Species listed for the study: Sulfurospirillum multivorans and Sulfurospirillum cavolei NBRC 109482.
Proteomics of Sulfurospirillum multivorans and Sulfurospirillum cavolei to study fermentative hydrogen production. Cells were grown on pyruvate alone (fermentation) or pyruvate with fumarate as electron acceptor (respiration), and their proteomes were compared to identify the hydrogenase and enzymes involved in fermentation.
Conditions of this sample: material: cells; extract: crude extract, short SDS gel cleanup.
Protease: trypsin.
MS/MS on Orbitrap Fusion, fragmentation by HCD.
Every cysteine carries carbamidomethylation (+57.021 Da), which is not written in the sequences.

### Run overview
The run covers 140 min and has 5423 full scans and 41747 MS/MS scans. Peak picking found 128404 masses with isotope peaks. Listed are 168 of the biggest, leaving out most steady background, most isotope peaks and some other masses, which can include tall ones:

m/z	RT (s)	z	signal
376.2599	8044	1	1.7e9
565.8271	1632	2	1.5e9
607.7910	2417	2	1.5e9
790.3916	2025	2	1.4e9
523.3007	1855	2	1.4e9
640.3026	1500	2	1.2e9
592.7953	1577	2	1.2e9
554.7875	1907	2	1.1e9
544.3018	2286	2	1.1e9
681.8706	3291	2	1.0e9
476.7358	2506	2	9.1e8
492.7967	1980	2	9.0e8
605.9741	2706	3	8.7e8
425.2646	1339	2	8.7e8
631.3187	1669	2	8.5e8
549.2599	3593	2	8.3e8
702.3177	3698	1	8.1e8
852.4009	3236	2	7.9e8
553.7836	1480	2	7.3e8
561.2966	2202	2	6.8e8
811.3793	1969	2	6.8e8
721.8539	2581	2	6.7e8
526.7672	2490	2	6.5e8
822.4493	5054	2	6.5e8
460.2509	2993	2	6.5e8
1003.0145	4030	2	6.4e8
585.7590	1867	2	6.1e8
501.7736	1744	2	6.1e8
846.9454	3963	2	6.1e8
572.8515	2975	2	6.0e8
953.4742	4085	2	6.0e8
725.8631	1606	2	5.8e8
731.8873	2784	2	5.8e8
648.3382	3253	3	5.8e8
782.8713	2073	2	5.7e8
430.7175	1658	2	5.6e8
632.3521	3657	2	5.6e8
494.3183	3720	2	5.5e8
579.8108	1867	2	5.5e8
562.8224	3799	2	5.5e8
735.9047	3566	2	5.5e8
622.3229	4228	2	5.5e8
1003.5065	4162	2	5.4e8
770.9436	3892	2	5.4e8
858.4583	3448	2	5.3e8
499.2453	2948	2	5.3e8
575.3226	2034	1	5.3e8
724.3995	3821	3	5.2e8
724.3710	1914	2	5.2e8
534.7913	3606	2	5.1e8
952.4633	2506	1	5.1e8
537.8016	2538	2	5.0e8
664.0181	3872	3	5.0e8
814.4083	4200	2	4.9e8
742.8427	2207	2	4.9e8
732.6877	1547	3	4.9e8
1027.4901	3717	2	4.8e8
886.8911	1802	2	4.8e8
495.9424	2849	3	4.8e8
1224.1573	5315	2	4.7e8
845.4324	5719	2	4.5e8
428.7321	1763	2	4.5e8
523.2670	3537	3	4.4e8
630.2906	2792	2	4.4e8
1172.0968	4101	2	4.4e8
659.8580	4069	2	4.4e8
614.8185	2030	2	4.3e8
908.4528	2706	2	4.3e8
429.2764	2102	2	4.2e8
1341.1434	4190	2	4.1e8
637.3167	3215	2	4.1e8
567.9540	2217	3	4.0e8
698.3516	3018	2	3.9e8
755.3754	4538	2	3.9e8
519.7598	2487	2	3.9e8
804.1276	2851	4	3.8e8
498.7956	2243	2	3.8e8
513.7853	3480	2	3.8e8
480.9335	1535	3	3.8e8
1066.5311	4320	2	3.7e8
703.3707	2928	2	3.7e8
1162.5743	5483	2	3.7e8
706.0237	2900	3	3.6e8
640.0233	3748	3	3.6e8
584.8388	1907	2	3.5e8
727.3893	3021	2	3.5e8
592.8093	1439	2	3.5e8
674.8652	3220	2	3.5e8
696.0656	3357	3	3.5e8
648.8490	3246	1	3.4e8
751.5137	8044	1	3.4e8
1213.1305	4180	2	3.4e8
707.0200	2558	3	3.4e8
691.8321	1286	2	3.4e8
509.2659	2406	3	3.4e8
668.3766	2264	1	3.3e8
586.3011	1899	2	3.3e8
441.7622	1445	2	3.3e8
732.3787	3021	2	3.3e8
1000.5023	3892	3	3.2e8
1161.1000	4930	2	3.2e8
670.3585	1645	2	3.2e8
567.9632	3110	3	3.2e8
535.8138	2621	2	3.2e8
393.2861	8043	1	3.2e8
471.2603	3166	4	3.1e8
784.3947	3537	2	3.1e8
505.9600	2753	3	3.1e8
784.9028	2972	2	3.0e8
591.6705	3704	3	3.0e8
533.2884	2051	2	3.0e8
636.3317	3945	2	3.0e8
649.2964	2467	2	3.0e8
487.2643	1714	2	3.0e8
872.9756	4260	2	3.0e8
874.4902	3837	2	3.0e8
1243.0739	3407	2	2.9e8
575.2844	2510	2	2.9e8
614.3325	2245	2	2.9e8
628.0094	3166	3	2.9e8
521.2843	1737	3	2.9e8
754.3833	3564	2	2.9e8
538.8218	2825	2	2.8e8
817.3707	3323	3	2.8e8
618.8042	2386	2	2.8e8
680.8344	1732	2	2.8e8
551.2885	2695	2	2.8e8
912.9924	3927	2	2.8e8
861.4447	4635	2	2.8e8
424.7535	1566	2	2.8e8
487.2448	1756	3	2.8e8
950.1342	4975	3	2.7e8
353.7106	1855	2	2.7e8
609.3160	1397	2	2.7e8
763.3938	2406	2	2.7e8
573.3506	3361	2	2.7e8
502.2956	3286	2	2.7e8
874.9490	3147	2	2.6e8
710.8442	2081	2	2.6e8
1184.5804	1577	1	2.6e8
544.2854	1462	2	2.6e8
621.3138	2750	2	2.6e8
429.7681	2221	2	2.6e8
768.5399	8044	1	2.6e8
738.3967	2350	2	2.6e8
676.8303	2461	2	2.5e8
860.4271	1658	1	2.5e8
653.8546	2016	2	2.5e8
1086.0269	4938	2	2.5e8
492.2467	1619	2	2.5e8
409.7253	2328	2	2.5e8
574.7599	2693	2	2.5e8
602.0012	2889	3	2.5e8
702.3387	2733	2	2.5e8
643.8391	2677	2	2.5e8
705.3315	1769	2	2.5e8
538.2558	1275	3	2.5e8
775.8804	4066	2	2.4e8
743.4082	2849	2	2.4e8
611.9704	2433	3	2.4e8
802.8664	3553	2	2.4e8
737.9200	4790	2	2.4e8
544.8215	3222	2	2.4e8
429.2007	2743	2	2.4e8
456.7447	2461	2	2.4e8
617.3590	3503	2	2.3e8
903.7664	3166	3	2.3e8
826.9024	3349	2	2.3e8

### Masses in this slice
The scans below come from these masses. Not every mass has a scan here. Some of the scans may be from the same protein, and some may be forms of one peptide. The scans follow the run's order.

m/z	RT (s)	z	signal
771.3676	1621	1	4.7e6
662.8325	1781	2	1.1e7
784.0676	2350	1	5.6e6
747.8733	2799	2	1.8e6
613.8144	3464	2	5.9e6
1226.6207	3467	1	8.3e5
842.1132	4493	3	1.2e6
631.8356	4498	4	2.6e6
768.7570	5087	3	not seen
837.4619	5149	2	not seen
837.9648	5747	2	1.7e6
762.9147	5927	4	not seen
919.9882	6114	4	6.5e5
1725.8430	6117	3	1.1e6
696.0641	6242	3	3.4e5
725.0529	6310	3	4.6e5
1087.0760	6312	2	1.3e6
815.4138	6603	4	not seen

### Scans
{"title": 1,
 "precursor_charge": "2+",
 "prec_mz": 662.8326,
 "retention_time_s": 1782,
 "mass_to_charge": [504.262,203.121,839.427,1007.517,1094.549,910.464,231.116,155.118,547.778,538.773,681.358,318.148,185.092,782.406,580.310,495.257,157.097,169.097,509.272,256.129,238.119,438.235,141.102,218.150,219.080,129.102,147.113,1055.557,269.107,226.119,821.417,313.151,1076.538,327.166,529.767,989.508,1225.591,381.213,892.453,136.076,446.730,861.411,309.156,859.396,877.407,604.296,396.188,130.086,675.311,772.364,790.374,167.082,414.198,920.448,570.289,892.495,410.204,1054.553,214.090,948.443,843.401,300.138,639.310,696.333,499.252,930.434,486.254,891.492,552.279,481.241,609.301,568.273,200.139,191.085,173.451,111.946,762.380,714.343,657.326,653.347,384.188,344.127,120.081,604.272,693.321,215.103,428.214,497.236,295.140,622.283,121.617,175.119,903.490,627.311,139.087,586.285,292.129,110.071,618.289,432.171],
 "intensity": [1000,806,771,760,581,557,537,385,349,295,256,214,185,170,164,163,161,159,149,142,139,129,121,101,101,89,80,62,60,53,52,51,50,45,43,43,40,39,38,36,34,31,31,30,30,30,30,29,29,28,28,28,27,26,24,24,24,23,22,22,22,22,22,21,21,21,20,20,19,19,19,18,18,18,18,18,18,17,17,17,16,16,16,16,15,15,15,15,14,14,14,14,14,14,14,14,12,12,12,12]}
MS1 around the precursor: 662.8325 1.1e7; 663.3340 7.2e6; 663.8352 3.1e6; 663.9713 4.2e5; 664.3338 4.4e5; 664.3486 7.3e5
Peak identities: 147.113 [y1 +K], 218.150 [y2 +A], 381.213 [y3 +Y], 438.235 [y4 +G], 509.272 [y5 +A], 580.310 [y6 +A], 681.358 [y7 +T], 782.406 [y8 +T], 839.427 [y9 +G], 910.464 [y10 +A], 1007.517 [y11 +P], 504.262 [y11++], 1094.549 [y12 +S], 547.778 [y12++], 1225.591 [y13 +M], 231.116 [b2 +VM], 318.148 [b3 +S], 129.102 [y1-H2O], 130.086 [y1-NH3], 200.139 [y2-H2O], 821.417 [y9-H2O], 892.453 [y10-H2O], 446.730 [y10-H2O++], 989.508 [y11-H2O], 495.257 [y11-H2O++], 1076.538 [y12-H2O], 538.773 [y12-H2O++], 604.296 [y13-H2O++], 300.138 [b3-H2O], 203.121 [a2], 141.102 [int. PA-CO], 157.097 [int. SP-CO], 167.082 [int. SP-H2O], 169.097 [int. PA], 185.092 [int. SP], 191.085 [int. MS-CO], 219.080 [int. MS], 226.119 [int. PAG], 238.119 [int. SPA-H2O], 256.129 [int. SPA], 292.129 [int. AGY], 313.151 [int. SPAG], 327.166 [int. PAGT], 428.214 [int. PAGTT], 499.252 [int. PAGTTA], 136.076 [immonium Y]
Best hit: VMSPAGTTAAGYAK
Probability correct: 0.99
Protein: Pyrroline-5-carboxylate reductase (proC, A0AA86E0F0)

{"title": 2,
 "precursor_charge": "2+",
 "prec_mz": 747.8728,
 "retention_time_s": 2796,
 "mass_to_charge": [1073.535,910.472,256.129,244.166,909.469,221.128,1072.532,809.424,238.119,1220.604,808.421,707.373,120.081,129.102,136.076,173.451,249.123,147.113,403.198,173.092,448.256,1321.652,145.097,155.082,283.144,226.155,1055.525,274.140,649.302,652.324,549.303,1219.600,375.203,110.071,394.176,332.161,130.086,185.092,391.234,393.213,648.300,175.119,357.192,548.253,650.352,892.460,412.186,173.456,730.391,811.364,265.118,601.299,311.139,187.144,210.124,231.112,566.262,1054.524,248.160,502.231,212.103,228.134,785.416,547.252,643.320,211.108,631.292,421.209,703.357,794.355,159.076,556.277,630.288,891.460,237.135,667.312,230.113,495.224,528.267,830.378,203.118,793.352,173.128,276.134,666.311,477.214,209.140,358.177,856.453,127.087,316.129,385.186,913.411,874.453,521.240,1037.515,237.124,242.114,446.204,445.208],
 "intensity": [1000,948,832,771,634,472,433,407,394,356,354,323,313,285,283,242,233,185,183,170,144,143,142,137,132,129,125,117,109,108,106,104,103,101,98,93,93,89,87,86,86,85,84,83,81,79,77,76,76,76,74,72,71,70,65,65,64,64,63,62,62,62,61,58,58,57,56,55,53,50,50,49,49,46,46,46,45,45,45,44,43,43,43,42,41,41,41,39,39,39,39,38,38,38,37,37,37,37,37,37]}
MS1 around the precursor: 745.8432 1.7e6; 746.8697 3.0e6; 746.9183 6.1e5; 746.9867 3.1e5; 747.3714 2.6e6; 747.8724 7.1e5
Peak identities: 147.113 [y1 +K], 244.166 [y2 +P], 391.234 [y3 +F], 448.256 [y4 +G], 549.303 [y5 +T], 650.352 [y6 +T], 707.373 [y7 +G], 808.421 [y8 +T], 909.469 [y9 +T], 1072.532 [y10 +Y], 1219.600 [y11 +F], 173.092 [b2 +AT], 274.140 [b3 +T], 421.209 [b4 +F], 129.102 [y1-H2O], 130.086 [y1-NH3], 226.155 [y2-H2O], 891.460 [y9-H2O], 1054.524 [y10-H2O], 601.299 [y11-H2O++], 155.082 [b2-H2O], 256.129 [b3-H2O], 403.198 [b4-H2O], 566.262 [b5-H2O], 667.312 [b6-H2O], 145.097 [a2], 393.213 [a4], 159.076 [int. TG], 221.128 [int. TF-CO], 231.112 [int. TF-H2O], 237.124 [int. YT-CO], 249.123 [int. TF], 265.118 [int. YT], 283.144 [int. FY-CO], 311.139 [int. FY], 394.176 [int. TFY-H2O], 412.186 [int. TFY], 120.081 [immonium F], 136.076 [immonium Y], 809.424 [y8 M+1], 892.460 [y9-H2O M+1], 910.472 [y9 M+1], 1055.525 [y10-H2O M+1], 1073.535 [y10 M+1], 1220.604 [y11 M+1]
Best hit: ATTFYTTGTTGFPK via the M+2 peak
Probability correct: 0.99
Protein: Long-chain-fatty-acid--CoA ligase (SMUL_0748, A0AA86ALJ8)

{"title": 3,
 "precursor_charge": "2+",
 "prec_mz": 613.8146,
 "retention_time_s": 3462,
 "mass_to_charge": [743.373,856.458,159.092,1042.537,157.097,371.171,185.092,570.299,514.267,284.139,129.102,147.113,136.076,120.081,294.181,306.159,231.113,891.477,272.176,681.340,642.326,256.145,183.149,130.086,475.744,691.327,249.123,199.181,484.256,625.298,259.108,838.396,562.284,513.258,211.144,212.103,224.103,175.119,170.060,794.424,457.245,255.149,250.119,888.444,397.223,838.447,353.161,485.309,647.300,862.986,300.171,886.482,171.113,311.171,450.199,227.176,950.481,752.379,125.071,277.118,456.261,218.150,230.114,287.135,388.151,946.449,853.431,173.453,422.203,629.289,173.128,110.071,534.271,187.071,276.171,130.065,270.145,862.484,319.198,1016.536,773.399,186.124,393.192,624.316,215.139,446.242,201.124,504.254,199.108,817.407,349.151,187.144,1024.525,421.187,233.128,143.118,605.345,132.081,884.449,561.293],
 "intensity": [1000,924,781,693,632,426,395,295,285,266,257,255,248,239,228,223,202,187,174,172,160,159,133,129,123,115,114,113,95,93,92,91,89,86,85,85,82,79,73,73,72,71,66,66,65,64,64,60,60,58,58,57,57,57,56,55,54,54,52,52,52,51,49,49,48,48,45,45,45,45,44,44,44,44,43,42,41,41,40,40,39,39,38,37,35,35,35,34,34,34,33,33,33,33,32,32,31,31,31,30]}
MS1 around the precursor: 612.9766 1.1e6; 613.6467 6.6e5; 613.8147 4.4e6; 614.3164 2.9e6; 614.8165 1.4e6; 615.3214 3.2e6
Peak identities: 147.113 [y1 +K], 294.181 [y2 +F], 457.245 [y3 +Y], 514.267 [y4 +G], 642.326 [y5 +Q], 743.373 [y6 +T], 856.458 [y7 +L], 1042.537 [y8 +W], 570.299 [y9++ +P], 185.092 [b2 +SP], 371.171 [b3 +W], 484.256 [b4 +L], 129.102 [y1-H2O], 130.086 [y1-NH3], 276.171 [y2-H2O], 625.298 [y5-NH3], 838.447 [y7-H2O], 1024.525 [y8-H2O], 513.258 [y8-NH3++], 561.293 [y9-H2O++], 353.161 [b3-H2O], 752.379 [b7-H2O], 157.097 [a2], 456.261 [a4], 187.144 [int. LT-CO], 212.103 [int. TQ-H2O], 215.139 [int. LT], 230.114 [int. TQ], 256.145 [int. PW-CO], 272.176 [int. WL-CO], 284.139 [int. PW], 287.135 [int. TQG], 300.171 [int. WL], 349.151 [int. QGY], 397.223 [int. PWL], 450.199 [int. TQGY], 120.081 [immonium F], 136.076 [immonium Y], 159.092 [immonium W]
Best hit: SPWLTQGYFK
Probability correct: 0.99
Protein: Long-chain-fatty-acid--CoA ligase (SMUL_0748, A0AA86ALJ8)

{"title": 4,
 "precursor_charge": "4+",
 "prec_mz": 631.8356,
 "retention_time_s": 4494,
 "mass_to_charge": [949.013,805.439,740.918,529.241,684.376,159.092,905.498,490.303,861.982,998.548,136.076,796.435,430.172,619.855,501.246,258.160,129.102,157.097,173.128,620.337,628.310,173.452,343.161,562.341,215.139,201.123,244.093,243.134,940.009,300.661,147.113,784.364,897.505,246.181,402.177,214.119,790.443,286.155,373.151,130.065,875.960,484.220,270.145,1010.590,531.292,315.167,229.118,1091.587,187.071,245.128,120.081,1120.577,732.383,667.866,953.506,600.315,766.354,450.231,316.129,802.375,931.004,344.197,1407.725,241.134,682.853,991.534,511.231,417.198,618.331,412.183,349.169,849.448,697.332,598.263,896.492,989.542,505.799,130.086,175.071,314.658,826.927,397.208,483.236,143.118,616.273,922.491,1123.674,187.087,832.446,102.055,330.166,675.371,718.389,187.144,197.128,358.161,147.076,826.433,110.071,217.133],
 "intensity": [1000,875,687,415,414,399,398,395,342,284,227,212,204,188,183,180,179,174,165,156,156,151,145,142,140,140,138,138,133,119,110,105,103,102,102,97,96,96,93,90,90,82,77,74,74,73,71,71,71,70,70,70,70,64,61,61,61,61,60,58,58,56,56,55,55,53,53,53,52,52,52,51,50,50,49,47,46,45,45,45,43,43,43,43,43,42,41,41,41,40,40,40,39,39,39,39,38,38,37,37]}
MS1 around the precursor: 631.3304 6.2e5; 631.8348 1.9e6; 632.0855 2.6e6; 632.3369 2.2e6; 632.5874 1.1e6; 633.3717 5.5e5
Peak identities: 147.113 [y1 +K], 246.181 [y2 +V], 197.128 [y3++ +F], 490.303 [y4 +P], 897.505 [y7 +NRH], 1010.590 [y8 +I], 505.799 [y8++], 1123.674 [y9 +I], 562.341 [y9++], 619.855 [y10++ +D], 684.376 [y11++ +E], 740.918 [y12++ +L], 805.439 [y13++ +E], 861.982 [y14++ +L], 905.498 [y15++ +S], 949.013 [y16++ +S], 998.548 [y17++ +V], 1091.587 [y18++ +W], 157.097 [b2 +VG], 214.119 [b3 +G], 343.161 [b4 +E], 529.241 [b5 +W], 628.310 [b6 +V], 802.375 [b8 +SS], 130.086 [y1-NH3], 675.371 [y11-H2O++], 796.435 [y13-H2O++], 896.492 [y15-H2O++], 940.009 [y16-H2O++], 989.542 [y17-H2O++], 511.231 [b5-H2O], 697.332 [b7-H2O], 784.364 [b8-H2O], 129.102 [a2], 315.167 [a4], 501.246 [a5], 600.315 [a6], 147.076 [int. SS-CO], 173.128 [int. SL-CO], 175.071 [int. SS], 187.071 [int. GE], 201.123 [int. SL], 215.139 [int. LE-CO], 217.133 [int. PF-CO], 229.118 [int. DI], 243.134 [int. LE], 244.093 [int. GGE], 245.128 [int. PF], 258.160 [int. WV-CO], 286.155 [int. WV], 316.129 [int. EW], 330.166 [int. SLE], 344.197 [int. PFV], 358.161 [int. LED], 373.151 [int. GEW], 417.198 [int. SSLE], 430.172 [int. GGEW], 102.055 [immonium E], 110.071 [immonium H], 120.081 [immonium F], 159.092 [immonium W]
Best hit: VGGEWVSSLELEDIINRHPFVK
Probability correct: 0.99
Protein: Long-chain-fatty-acid--CoA ligase (SMUL_0748, A0AA86ALJ8)

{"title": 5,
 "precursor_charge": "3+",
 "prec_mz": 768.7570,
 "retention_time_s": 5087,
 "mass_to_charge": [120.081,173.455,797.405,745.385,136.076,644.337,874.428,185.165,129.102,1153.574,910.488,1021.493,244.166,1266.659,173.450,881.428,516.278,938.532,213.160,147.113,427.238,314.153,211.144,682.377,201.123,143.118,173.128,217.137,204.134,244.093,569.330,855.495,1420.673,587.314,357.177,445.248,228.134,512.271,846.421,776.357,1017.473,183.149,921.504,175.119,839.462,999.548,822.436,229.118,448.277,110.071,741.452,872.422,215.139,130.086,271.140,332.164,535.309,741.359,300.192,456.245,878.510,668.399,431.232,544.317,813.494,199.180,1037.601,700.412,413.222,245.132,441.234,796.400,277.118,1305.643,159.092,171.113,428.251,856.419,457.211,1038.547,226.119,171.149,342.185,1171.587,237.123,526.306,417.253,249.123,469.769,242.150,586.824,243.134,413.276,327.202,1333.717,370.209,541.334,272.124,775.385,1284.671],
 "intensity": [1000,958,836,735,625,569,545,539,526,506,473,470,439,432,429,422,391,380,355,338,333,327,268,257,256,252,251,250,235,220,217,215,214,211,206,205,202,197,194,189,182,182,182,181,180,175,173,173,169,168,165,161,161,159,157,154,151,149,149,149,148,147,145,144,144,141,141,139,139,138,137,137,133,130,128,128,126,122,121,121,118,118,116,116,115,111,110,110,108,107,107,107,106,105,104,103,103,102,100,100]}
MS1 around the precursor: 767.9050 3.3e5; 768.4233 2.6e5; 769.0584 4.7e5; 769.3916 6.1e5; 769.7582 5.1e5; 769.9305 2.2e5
Peak identities: none
Best hit: unidentified

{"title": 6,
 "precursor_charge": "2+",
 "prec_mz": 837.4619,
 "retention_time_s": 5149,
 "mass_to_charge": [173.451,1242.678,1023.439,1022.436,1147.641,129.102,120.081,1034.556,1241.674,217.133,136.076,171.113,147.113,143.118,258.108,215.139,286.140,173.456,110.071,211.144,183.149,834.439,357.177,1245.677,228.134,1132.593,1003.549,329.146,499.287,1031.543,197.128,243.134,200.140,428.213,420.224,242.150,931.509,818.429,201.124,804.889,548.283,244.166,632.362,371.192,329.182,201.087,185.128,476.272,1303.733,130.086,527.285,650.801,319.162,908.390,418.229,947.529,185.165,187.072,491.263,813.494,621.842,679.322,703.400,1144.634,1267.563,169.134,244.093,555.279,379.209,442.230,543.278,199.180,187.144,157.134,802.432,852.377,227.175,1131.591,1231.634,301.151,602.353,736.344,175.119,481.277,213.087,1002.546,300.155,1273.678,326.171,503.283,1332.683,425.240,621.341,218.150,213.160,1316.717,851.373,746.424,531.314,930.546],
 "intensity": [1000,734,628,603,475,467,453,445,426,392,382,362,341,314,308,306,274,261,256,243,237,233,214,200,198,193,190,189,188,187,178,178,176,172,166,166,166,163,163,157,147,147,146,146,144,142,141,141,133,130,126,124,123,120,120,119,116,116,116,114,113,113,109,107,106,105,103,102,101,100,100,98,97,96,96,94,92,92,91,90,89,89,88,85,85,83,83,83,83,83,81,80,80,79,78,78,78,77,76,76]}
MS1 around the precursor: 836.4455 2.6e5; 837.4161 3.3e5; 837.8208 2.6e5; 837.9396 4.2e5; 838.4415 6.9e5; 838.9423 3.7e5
Peak identities: 147.113 [y1 +K], 476.272 [y4 +SLE], 632.362 [y6 +GV], 703.400 [y7 +A], 834.439 [y8 +M], 947.529 [y9 +I], 1034.556 [y10 +S], 1147.641 [y11 +I], 1303.733 [y13 +GV], 171.113 [b2 +GI], 242.150 [b3 +A], 371.192 [b4 +E], 428.213 [b5 +G], 527.285 [b6 +V], 129.102 [y1-H2O], 130.086 [y1-NH3], 143.118 [a2], 499.287 [a6]
Best hit: GIAEGVISIMAGVSLEK
Probability correct: 0.99
Protein: Pyrroline-5-carboxylate reductase (proC, A0AA86E0F0)

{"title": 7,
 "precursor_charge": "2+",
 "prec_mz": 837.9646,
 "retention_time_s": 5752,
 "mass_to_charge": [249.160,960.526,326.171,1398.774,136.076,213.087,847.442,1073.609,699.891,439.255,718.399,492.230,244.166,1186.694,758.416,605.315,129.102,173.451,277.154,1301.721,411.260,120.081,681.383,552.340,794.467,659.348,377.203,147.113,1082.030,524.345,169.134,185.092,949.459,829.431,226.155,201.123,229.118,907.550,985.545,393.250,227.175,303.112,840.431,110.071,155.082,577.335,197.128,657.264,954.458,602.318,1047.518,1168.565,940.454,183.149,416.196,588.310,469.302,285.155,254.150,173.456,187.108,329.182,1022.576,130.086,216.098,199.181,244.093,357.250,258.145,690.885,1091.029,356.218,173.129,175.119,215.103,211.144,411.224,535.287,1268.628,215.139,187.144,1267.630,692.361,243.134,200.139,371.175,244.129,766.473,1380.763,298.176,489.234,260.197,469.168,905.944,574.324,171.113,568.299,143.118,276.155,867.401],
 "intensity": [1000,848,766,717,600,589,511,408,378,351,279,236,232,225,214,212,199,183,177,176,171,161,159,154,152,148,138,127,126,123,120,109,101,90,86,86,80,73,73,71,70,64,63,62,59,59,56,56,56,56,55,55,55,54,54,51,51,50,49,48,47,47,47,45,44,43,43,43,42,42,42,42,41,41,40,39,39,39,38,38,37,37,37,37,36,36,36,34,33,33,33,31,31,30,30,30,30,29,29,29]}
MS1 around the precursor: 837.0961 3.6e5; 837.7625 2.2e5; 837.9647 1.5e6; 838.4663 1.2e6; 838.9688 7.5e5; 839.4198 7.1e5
Peak identities: 147.113 [y1 +K], 276.155 [y2 +E], 377.203 [y3 +T], 492.230 [y4 +D], 605.315 [y5 +I], 718.399 [y6 +L], 847.442 [y7 +E], 960.526 [y8 +L], 1073.609 [y9 +L], 1186.694 [y10 +L], 1301.721 [y11 +D], 1398.774 [y12 +P], 699.891 [y12++], 277.154 [b2 +YI], 489.234 [b4 +PD], 602.318 [b5 +L], 129.102 [y1-H2O], 130.086 [y1-NH3], 258.145 [y2-H2O], 829.431 [y7-H2O], 1380.763 [y12-H2O], 690.885 [y12-H2O++], 249.160 [a2], 574.324 [a5], 183.149 [int. IP-CO], 185.092 [int. PD-CO], 199.181 [int. LL-CO], 201.123 [int. DL-CO], 211.144 [int. IP], 213.087 [int. PD], 215.139 [int. LE-CO], 227.175 [int. LL], 229.118 [int. DL], 243.134 [int. LE], 326.171 [int. IPD], 356.218 [int. LLE], 439.255 [int. IPDL], 469.302 [int. LLLE], 552.340 [int. PDLLL], 681.383 [int. PDLLLE], 136.076 [immonium Y]
Best hit: YIPDLLLELIDTEK
Probability correct: 0.99
Protein: Long-chain-fatty-acid--CoA ligase (SMUL_0748, A0AA86ALJ8)
Probable second peptide in the scan: MNGLISQIMGPVVDVDFNGYLPK/3 at m/z 836.43, with 244.166 [y2], 303.112 [b3], 357.250 [y3], 416.196 [b4], 577.335 [y5]

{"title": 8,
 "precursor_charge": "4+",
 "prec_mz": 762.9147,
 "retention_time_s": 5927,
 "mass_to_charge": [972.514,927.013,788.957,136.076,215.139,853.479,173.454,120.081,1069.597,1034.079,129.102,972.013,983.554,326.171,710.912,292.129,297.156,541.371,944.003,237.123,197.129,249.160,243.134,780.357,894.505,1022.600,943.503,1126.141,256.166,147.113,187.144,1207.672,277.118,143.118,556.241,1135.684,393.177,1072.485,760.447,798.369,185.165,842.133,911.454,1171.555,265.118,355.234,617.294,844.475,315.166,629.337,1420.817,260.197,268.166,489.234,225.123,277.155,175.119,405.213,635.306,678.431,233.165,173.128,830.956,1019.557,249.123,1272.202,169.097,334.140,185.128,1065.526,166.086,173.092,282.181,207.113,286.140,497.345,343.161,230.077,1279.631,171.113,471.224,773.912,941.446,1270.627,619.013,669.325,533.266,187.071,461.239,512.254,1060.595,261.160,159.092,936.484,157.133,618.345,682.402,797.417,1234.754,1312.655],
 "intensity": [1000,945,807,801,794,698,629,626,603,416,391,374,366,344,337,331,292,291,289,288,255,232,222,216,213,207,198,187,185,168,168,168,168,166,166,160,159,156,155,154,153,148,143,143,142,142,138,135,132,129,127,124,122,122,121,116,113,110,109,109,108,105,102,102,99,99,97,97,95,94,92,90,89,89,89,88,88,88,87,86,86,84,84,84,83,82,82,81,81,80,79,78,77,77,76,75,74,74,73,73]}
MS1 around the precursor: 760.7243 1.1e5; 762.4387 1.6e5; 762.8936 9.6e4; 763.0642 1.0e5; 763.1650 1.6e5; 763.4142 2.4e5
Peak identities: 147.113 [y1 +K], 260.197 [y2 +L], 187.144 [y3++ +L], 541.371 [y5 +PA], 678.431 [y6 +H], 894.505 [y8 +SE], 1022.600 [y9 +K], 1135.684 [y10 +L], 1234.754 [y11 +V], 682.402 [y12++ +E], 1420.817 [y13 +G], 710.912 [y13++], 760.447 [y14++ +V], 788.957 [y15++ +G], 853.479 [y16++ +E], 927.013 [y17++ +F], 618.345 [y17+++], 983.554 [y18++ +L], 1034.079 [y19++ +T], 1069.597 [y20++ +A], 1126.141 [y21++ +I], 1207.672 [y22++ +Y], 243.134 [b2 +EI], 635.306 [b5 +TYQ], 798.369 [b6 +Y], 911.454 [b7 +I], 129.102 [y1-H2O], 844.475 [y16-H2O++], 1060.595 [y20-H2O++], 225.123 [b2-H2O], 326.171 [b3-H2O], 489.234 [b4-H2O], 617.294 [b5-H2O], 780.357 [b6-H2O], 1065.526 [b9-H2O], 215.139 [a2], 157.133 [int. IA-CO], 169.097 [int. PA], 173.092 [int. AT], 185.128 [int. IA], 187.071 [int. EG], 233.165 [int. LF-CO], 237.123 [int. TY-CO], 249.123 [int. FE-CO], 249.160 [int. YI-CO], 261.160 [int. LF], 265.118 [int. TY], 277.118 [int. FE], 277.155 [int. YI], 282.181 [int. PAL], 286.140 [int. EGV], 292.129 [int. YQ], 334.140 [int. FEG], 343.161 [int. EGVG], 393.177 [int. TYQ], 405.213 [int. QYI], 556.241 [int. TYQY], 120.081 [immonium F], 136.076 [immonium Y]
Best hit: EITYQYIATLFEGVGEVLKSEHPALLK
Probability correct: 0.99
Protein: Pyrroline-5-carboxylate reductase (proC, A0AA86E0F0)

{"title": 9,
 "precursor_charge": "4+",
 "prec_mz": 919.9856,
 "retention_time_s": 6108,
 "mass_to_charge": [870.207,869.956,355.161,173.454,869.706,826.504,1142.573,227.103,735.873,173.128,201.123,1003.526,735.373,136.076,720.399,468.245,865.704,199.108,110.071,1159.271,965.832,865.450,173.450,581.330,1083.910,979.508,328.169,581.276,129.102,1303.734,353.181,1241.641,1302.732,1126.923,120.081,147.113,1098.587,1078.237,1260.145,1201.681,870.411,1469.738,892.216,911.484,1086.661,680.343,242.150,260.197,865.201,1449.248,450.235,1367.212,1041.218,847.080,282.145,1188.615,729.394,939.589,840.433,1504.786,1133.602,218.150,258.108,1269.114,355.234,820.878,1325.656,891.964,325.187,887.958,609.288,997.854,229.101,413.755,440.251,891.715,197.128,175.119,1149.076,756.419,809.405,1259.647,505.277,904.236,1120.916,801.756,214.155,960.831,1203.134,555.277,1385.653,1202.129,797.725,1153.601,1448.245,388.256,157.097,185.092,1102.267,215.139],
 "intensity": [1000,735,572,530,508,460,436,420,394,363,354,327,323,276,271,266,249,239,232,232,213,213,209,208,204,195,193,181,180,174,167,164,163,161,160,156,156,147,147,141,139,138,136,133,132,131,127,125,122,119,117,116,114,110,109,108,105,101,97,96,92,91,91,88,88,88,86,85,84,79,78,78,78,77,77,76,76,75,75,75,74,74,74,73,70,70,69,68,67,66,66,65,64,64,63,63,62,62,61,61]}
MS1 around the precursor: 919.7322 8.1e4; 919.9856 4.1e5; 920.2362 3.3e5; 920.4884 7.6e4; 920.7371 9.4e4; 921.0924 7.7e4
Peak identities: 147.113 [y1 +K], 260.197 [y2 +I], 388.256 [y3 +Q], 826.504 [y7], 413.755 [y7++], 939.589 [y8 +L], 1086.661 [y9 +F], 1201.681 [y10 +D], 1302.732 [y11 +T], 720.399 [y12++ +H], 1133.602 [y20++], 1202.129 [y21++ +H], 801.756 [y21+++], 1259.647 [y22++ +D], 911.484 [y24+++ +TI], 1448.245 [y25++ +Y], 965.832 [y25+++], 1504.786 [y26++ +L], 1003.526 [y26+++], 1041.218 [y27+++ +I], 1083.910 [y28+++ +Q], 1126.923 [y29+++ +E], 1159.271 [y30+++ +P], 869.706 [y30++++], 201.123 [b2 +LS], 555.277 [b5 +PEQ], 129.102 [y1-H2O], 173.128 [a2], 355.161 [int. PEQ], 355.234 [int. QIL], 468.245 [int. PEQI], 581.330 [int. PEQIL], 110.071 [immonium H], 120.081 [immonium F], 136.076 [immonium Y], 869.956 [y30++++ M+1], 870.207 [y30++++ M+2], 1260.145 [y22++ M+1], 1303.734 [y11 M+1]
Best hit: LSPEQILYTIDHAEDDVILAHTDFLPVLEQIK via the M+1 peak
Probability correct: 0.99
Protein: Long-chain-fatty-acid--CoA ligase (SMUL_0748, A0AA86ALJ8)

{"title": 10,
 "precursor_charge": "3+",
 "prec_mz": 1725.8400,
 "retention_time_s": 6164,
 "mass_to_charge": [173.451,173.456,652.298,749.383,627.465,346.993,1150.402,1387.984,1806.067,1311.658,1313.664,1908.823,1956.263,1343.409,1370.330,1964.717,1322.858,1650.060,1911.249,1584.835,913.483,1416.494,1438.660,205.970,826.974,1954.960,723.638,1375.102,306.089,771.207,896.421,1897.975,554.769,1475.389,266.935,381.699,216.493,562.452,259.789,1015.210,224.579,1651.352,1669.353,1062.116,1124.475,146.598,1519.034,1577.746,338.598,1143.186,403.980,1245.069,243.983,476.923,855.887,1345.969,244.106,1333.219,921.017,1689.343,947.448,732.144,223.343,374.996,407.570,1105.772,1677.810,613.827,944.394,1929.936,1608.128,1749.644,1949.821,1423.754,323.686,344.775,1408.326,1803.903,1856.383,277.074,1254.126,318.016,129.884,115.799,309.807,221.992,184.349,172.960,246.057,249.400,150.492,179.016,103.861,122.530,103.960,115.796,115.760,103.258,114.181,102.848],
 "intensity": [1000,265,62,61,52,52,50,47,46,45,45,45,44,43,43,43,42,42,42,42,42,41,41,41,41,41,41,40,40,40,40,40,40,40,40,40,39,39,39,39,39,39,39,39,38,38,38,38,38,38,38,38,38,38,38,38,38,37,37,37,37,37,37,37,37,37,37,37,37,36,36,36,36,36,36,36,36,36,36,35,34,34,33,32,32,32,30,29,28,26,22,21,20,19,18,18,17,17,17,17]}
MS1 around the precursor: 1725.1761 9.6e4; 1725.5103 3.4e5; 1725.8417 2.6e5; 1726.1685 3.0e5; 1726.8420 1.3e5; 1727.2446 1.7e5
Peak identities: none
Best hit: no confident match

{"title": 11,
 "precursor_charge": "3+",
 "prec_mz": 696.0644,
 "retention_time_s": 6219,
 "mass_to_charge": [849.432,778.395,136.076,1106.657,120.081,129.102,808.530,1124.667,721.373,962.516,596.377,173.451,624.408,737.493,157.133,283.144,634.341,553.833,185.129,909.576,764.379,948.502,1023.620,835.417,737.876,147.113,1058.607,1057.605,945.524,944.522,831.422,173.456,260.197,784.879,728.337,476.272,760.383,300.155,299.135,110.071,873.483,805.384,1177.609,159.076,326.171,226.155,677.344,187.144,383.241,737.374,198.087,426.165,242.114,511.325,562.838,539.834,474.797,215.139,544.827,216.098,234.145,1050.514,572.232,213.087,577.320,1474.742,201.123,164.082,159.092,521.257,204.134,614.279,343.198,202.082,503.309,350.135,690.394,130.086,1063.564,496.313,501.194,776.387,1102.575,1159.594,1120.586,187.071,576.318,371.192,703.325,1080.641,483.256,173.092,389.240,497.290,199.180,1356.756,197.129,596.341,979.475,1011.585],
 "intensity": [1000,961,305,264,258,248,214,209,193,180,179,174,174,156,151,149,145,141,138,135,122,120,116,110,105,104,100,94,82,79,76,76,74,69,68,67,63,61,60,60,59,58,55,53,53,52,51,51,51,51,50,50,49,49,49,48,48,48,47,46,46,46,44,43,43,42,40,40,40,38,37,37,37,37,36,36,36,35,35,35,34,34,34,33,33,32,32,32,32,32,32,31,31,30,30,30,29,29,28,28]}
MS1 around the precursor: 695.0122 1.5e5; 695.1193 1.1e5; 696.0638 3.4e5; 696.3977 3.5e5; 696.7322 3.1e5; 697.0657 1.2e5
Peak identities: none
Best hit: unknown

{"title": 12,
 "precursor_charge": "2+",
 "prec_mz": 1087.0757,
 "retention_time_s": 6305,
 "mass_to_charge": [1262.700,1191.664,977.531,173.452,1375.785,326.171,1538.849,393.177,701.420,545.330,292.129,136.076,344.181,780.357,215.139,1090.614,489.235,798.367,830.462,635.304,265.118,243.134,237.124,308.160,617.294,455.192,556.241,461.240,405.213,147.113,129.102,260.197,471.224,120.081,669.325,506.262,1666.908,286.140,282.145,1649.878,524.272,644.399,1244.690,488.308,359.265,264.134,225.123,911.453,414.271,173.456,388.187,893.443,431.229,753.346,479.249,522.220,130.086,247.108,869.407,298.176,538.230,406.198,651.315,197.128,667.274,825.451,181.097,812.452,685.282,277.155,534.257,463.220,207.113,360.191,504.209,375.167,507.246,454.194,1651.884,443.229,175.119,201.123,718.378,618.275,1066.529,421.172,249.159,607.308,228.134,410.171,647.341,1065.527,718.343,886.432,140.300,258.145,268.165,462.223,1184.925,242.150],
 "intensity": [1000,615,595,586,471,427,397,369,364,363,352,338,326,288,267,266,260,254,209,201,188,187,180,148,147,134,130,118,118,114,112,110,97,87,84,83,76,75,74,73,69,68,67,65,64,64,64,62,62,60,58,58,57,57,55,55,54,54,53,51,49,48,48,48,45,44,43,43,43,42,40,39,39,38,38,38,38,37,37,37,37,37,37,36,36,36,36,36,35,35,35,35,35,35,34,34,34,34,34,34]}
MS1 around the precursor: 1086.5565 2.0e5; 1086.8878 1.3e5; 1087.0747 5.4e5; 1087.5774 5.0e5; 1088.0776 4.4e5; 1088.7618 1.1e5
Relative to scan 8, this peptide measures about 875.49 Da lighter. The peaks in common include that scan's b2, b5, b6, b7, y1 and y2. Shifted by that mass: scan 8's y11 to 359.265 (y3 here), y13 to 545.330 (y5 here).
Peak identities: 147.113 [y1 +K], 260.197 [y2 +L], 359.265 [y3 +V], 488.308 [y4 +E], 545.330 [y5 +G], 644.399 [y6 +V], 701.420 [y7 +G], 830.462 [y8 +E], 977.531 [y9 +F], 1090.614 [y10 +L], 1191.664 [y11 +T], 1262.700 [y12 +A], 1375.785 [y13 +I], 1538.849 [y14 +Y], 1666.908 [y15 +Q], 243.134 [b2 +EI], 344.181 [b3 +T], 507.246 [b4 +Y], 635.304 [b5 +Q], 798.367 [b6 +Y], 911.453 [b7 +I], 129.102 [y1-H2O], 130.086 [y1-NH3], 812.452 [y8-H2O], 1244.690 [y12-H2O], 1649.878 [y15-NH3], 825.451 [y15-NH3++], 225.123 [b2-H2O], 326.171 [b3-H2O], 489.235 [b4-H2O], 617.294 [b5-H2O], 618.275 [b5-NH3], 780.357 [b6-H2O], 893.443 [b7-H2O], 1065.527 [b9-H2O], 215.139 [a2], 479.249 [a4], 607.308 [a5], 237.124 [int. TY-CO], 247.108 [int. TY-H2O], 249.159 [int. YI-CO], 264.134 [int. YQ-CO], 265.118 [int. TY], 277.155 [int. YI], 286.140 [int. EGV], 292.129 [int. YQ], 375.167 [int. TYQ-H2O], 393.177 [int. TYQ], 405.213 [int. QYI], 455.192 [int. YQY], 506.262 [int. ITYQ], 556.241 [int. TYQY], 120.081 [immonium F], 136.076 [immonium Y], 1066.529 [b9-H2O M+1]
Best hit: EITYQYIATLFEGVGEVLK
Probability correct: 0.99
Protein: Pyrroline-5-carboxylate reductase (proC, A0AA86E0F0)

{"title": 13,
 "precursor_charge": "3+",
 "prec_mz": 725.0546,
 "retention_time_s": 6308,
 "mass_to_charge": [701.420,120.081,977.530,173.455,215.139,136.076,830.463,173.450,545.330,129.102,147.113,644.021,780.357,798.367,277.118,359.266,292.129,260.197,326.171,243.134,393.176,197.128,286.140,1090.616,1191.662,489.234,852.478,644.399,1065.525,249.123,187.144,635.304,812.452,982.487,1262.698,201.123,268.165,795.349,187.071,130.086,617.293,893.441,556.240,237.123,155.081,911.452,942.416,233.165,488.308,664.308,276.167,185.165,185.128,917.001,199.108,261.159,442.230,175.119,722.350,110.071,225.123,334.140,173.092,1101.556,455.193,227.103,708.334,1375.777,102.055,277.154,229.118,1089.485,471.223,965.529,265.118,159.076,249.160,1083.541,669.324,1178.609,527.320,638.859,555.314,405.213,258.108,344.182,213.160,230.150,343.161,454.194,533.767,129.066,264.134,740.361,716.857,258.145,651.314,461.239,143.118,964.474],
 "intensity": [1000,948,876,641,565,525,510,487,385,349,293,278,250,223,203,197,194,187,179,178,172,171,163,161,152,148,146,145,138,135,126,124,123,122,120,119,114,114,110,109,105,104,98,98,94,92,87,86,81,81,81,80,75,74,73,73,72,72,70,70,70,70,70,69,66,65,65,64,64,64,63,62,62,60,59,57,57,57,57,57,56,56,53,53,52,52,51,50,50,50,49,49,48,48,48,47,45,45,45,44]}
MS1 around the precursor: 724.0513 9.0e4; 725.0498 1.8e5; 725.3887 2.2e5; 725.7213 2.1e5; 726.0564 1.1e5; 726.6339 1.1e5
Same neutral mass as scan 12, at another charge and at about the same time. Shared peaks include scan 12's y6, y7, y8, y9, y10, y11, y12 and y13.
Peak identities: 147.113 [y1 +K], 260.197 [y2 +L], 359.266 [y3 +V], 488.308 [y4 +E], 545.330 [y5 +G], 644.399 [y6 +V], 701.420 [y7 +G], 830.463 [y8 +E], 977.530 [y9 +F], 1090.616 [y10 +L], 1191.662 [y11 +T], 1262.698 [y12 +A], 1375.777 [y13 +I], 243.134 [b2 +EI], 344.182 [b3 +T], 635.304 [b5 +YQ], 798.367 [b6 +Y], 911.452 [b7 +I], 982.487 [b8 +A], 1083.541 [b9 +T], 129.102 [y1-H2O], 130.086 [y1-NH3], 527.320 [y5-H2O], 812.452 [y8-H2O], 225.123 [b2-H2O], 326.171 [b3-H2O], 489.234 [b4-H2O], 617.293 [b5-H2O], 780.357 [b6-H2O], 893.441 [b7-H2O], 964.474 [b8-H2O], 1065.525 [b9-H2O], 1178.609 [b10-H2O], 102.055 [a1], 215.139 [a2], 155.081 [int. AT-H2O], 159.076 [int. EG-CO], 173.092 [int. AT], 185.128 [int. IA], 185.165 [int. VL-CO], 187.071 [int. EG], 201.123 [int. EV-CO], 213.160 [int. VL], 229.118 [int. EV], 233.165 [int. LF-CO], 237.123 [int. TY-CO], 249.123 [int. FE-CO], 249.160 [int. YI-CO], 261.159 [int. LF], 264.134 [int. YQ-CO], 265.118 [int. TY], 277.118 [int. FE], 277.154 [int. YI], 286.140 [int. EGV], 292.129 [int. YQ], 334.140 [int. FEG], 343.161 [int. EGVG], 393.176 [int. TYQ], 405.213 [int. QYI], 455.193 [int. YQY], 556.240 [int. TYQY], 120.081 [immonium F], 136.076 [immonium Y]
Best hit: EITYQYIATLFEGVGEVLK
Probability correct: 0.99
Protein: Pyrroline-5-carboxylate reductase (proC, A0AA86E0F0)

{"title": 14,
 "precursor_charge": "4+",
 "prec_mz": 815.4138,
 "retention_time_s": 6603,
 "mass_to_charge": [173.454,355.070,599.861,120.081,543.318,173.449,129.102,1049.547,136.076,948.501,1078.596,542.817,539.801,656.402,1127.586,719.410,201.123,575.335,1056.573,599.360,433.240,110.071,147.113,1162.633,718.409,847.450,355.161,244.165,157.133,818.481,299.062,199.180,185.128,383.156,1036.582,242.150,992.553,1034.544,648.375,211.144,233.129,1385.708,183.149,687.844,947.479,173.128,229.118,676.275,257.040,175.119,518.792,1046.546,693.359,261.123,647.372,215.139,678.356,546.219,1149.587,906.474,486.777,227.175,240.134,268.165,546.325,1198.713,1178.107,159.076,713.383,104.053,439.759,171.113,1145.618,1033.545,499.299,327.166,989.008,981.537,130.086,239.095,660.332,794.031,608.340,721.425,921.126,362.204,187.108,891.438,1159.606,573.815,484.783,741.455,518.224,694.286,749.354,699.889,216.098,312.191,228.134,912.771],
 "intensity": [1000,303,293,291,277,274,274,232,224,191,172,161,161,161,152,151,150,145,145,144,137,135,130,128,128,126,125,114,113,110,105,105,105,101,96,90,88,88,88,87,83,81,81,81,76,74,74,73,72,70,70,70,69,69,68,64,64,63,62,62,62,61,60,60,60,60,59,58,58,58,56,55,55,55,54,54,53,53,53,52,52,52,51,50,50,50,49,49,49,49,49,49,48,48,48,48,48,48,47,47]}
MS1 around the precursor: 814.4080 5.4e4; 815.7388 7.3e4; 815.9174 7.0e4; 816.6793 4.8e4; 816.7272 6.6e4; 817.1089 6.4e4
Peak identities: 147.113 [y1 +K], 648.375 [y6], 719.410 [y7 +A], 818.481 [y8 +V], 981.537 [y9 +Y], 1078.596 [y10 +P], 539.801 [y10++], 1127.586 [y20++], 1178.107 [y21++ +T], 694.286 [b6], 129.102 [y1-H2O], 130.086 [y1-NH3], 383.156 [b4-NH3], 546.219 [b5-NH3], 676.275 [b6-H2O], 104.053 [immonium M], 110.071 [immonium H], 120.081 [immonium F], 136.076 [immonium Y]
Best hit: QGDVYMPITPMFHVHAWGLPYVATMLGVK
Probability correct: 0.90
Protein: Long-chain-fatty-acid--CoA ligase (SMUL_0748, A0AA86ALJ8)

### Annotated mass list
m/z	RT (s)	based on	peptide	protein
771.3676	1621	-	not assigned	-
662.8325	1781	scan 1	VMSPAGTTAAGYAK	proC
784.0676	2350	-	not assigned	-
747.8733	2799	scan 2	ATTFYTTGTTGFPK via the M+2 peak	Long-chain-fatty-acid--CoA ligase (A0AA86ALJ8)
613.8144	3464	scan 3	SPWLTQGYFK	Long-chain-fatty-acid--CoA ligase (A0AA86ALJ8)
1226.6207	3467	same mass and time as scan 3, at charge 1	SPWLTQGYFK	Long-chain-fatty-acid--CoA ligase (A0AA86ALJ8)
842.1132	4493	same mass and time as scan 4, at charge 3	VGGEWVSSLELEDIINRHPFVK	Long-chain-fatty-acid--CoA ligase (A0AA86ALJ8)
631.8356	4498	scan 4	VGGEWVSSLELEDIINRHPFVK	Long-chain-fatty-acid--CoA ligase (A0AA86ALJ8)
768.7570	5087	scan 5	not assigned	-
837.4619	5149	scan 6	GIAEGVISIMAGVSLEK	proC
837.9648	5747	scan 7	YIPDLLLELIDTEK	Long-chain-fatty-acid--CoA ligase (A0AA86ALJ8)
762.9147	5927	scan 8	EITYQYIATLFEGVGEVLKSEHPALLK	proC
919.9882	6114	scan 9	LSPEQILYTIDHAEDDVILAHTDFLPVLEQIK via the M+1 peak	Long-chain-fatty-acid--CoA ligase (A0AA86ALJ8)
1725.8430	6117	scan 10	not assigned	-
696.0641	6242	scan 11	not assigned	-
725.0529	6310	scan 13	EITYQYIATLFEGVGEVLK	proC
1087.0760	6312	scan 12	EITYQYIATLFEGVGEVLK	proC
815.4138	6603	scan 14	QGDVYMPITPMFHVHAWGLPYVATMLGVK	Long-chain-fatty-acid--CoA ligase (A0AA86ALJ8)

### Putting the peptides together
- Scans 1, 6, 8, 12 and 13: 4 peptides of Pyrroline-5-carboxylate reductase (proC, A0AA86E0F0). These scans cover residues 74-90, 180-206 and 209-222 of its 248 residues.
- Scans 2, 3, 4, 7, 9 and 14: 6 peptides of Long-chain-fatty-acid--CoA ligase (SMUL_0748, A0AA86ALJ8). These scans cover residues 101-132, 182-195, 226-254, 261-274, 396-405 and 445-466 of its 546 residues.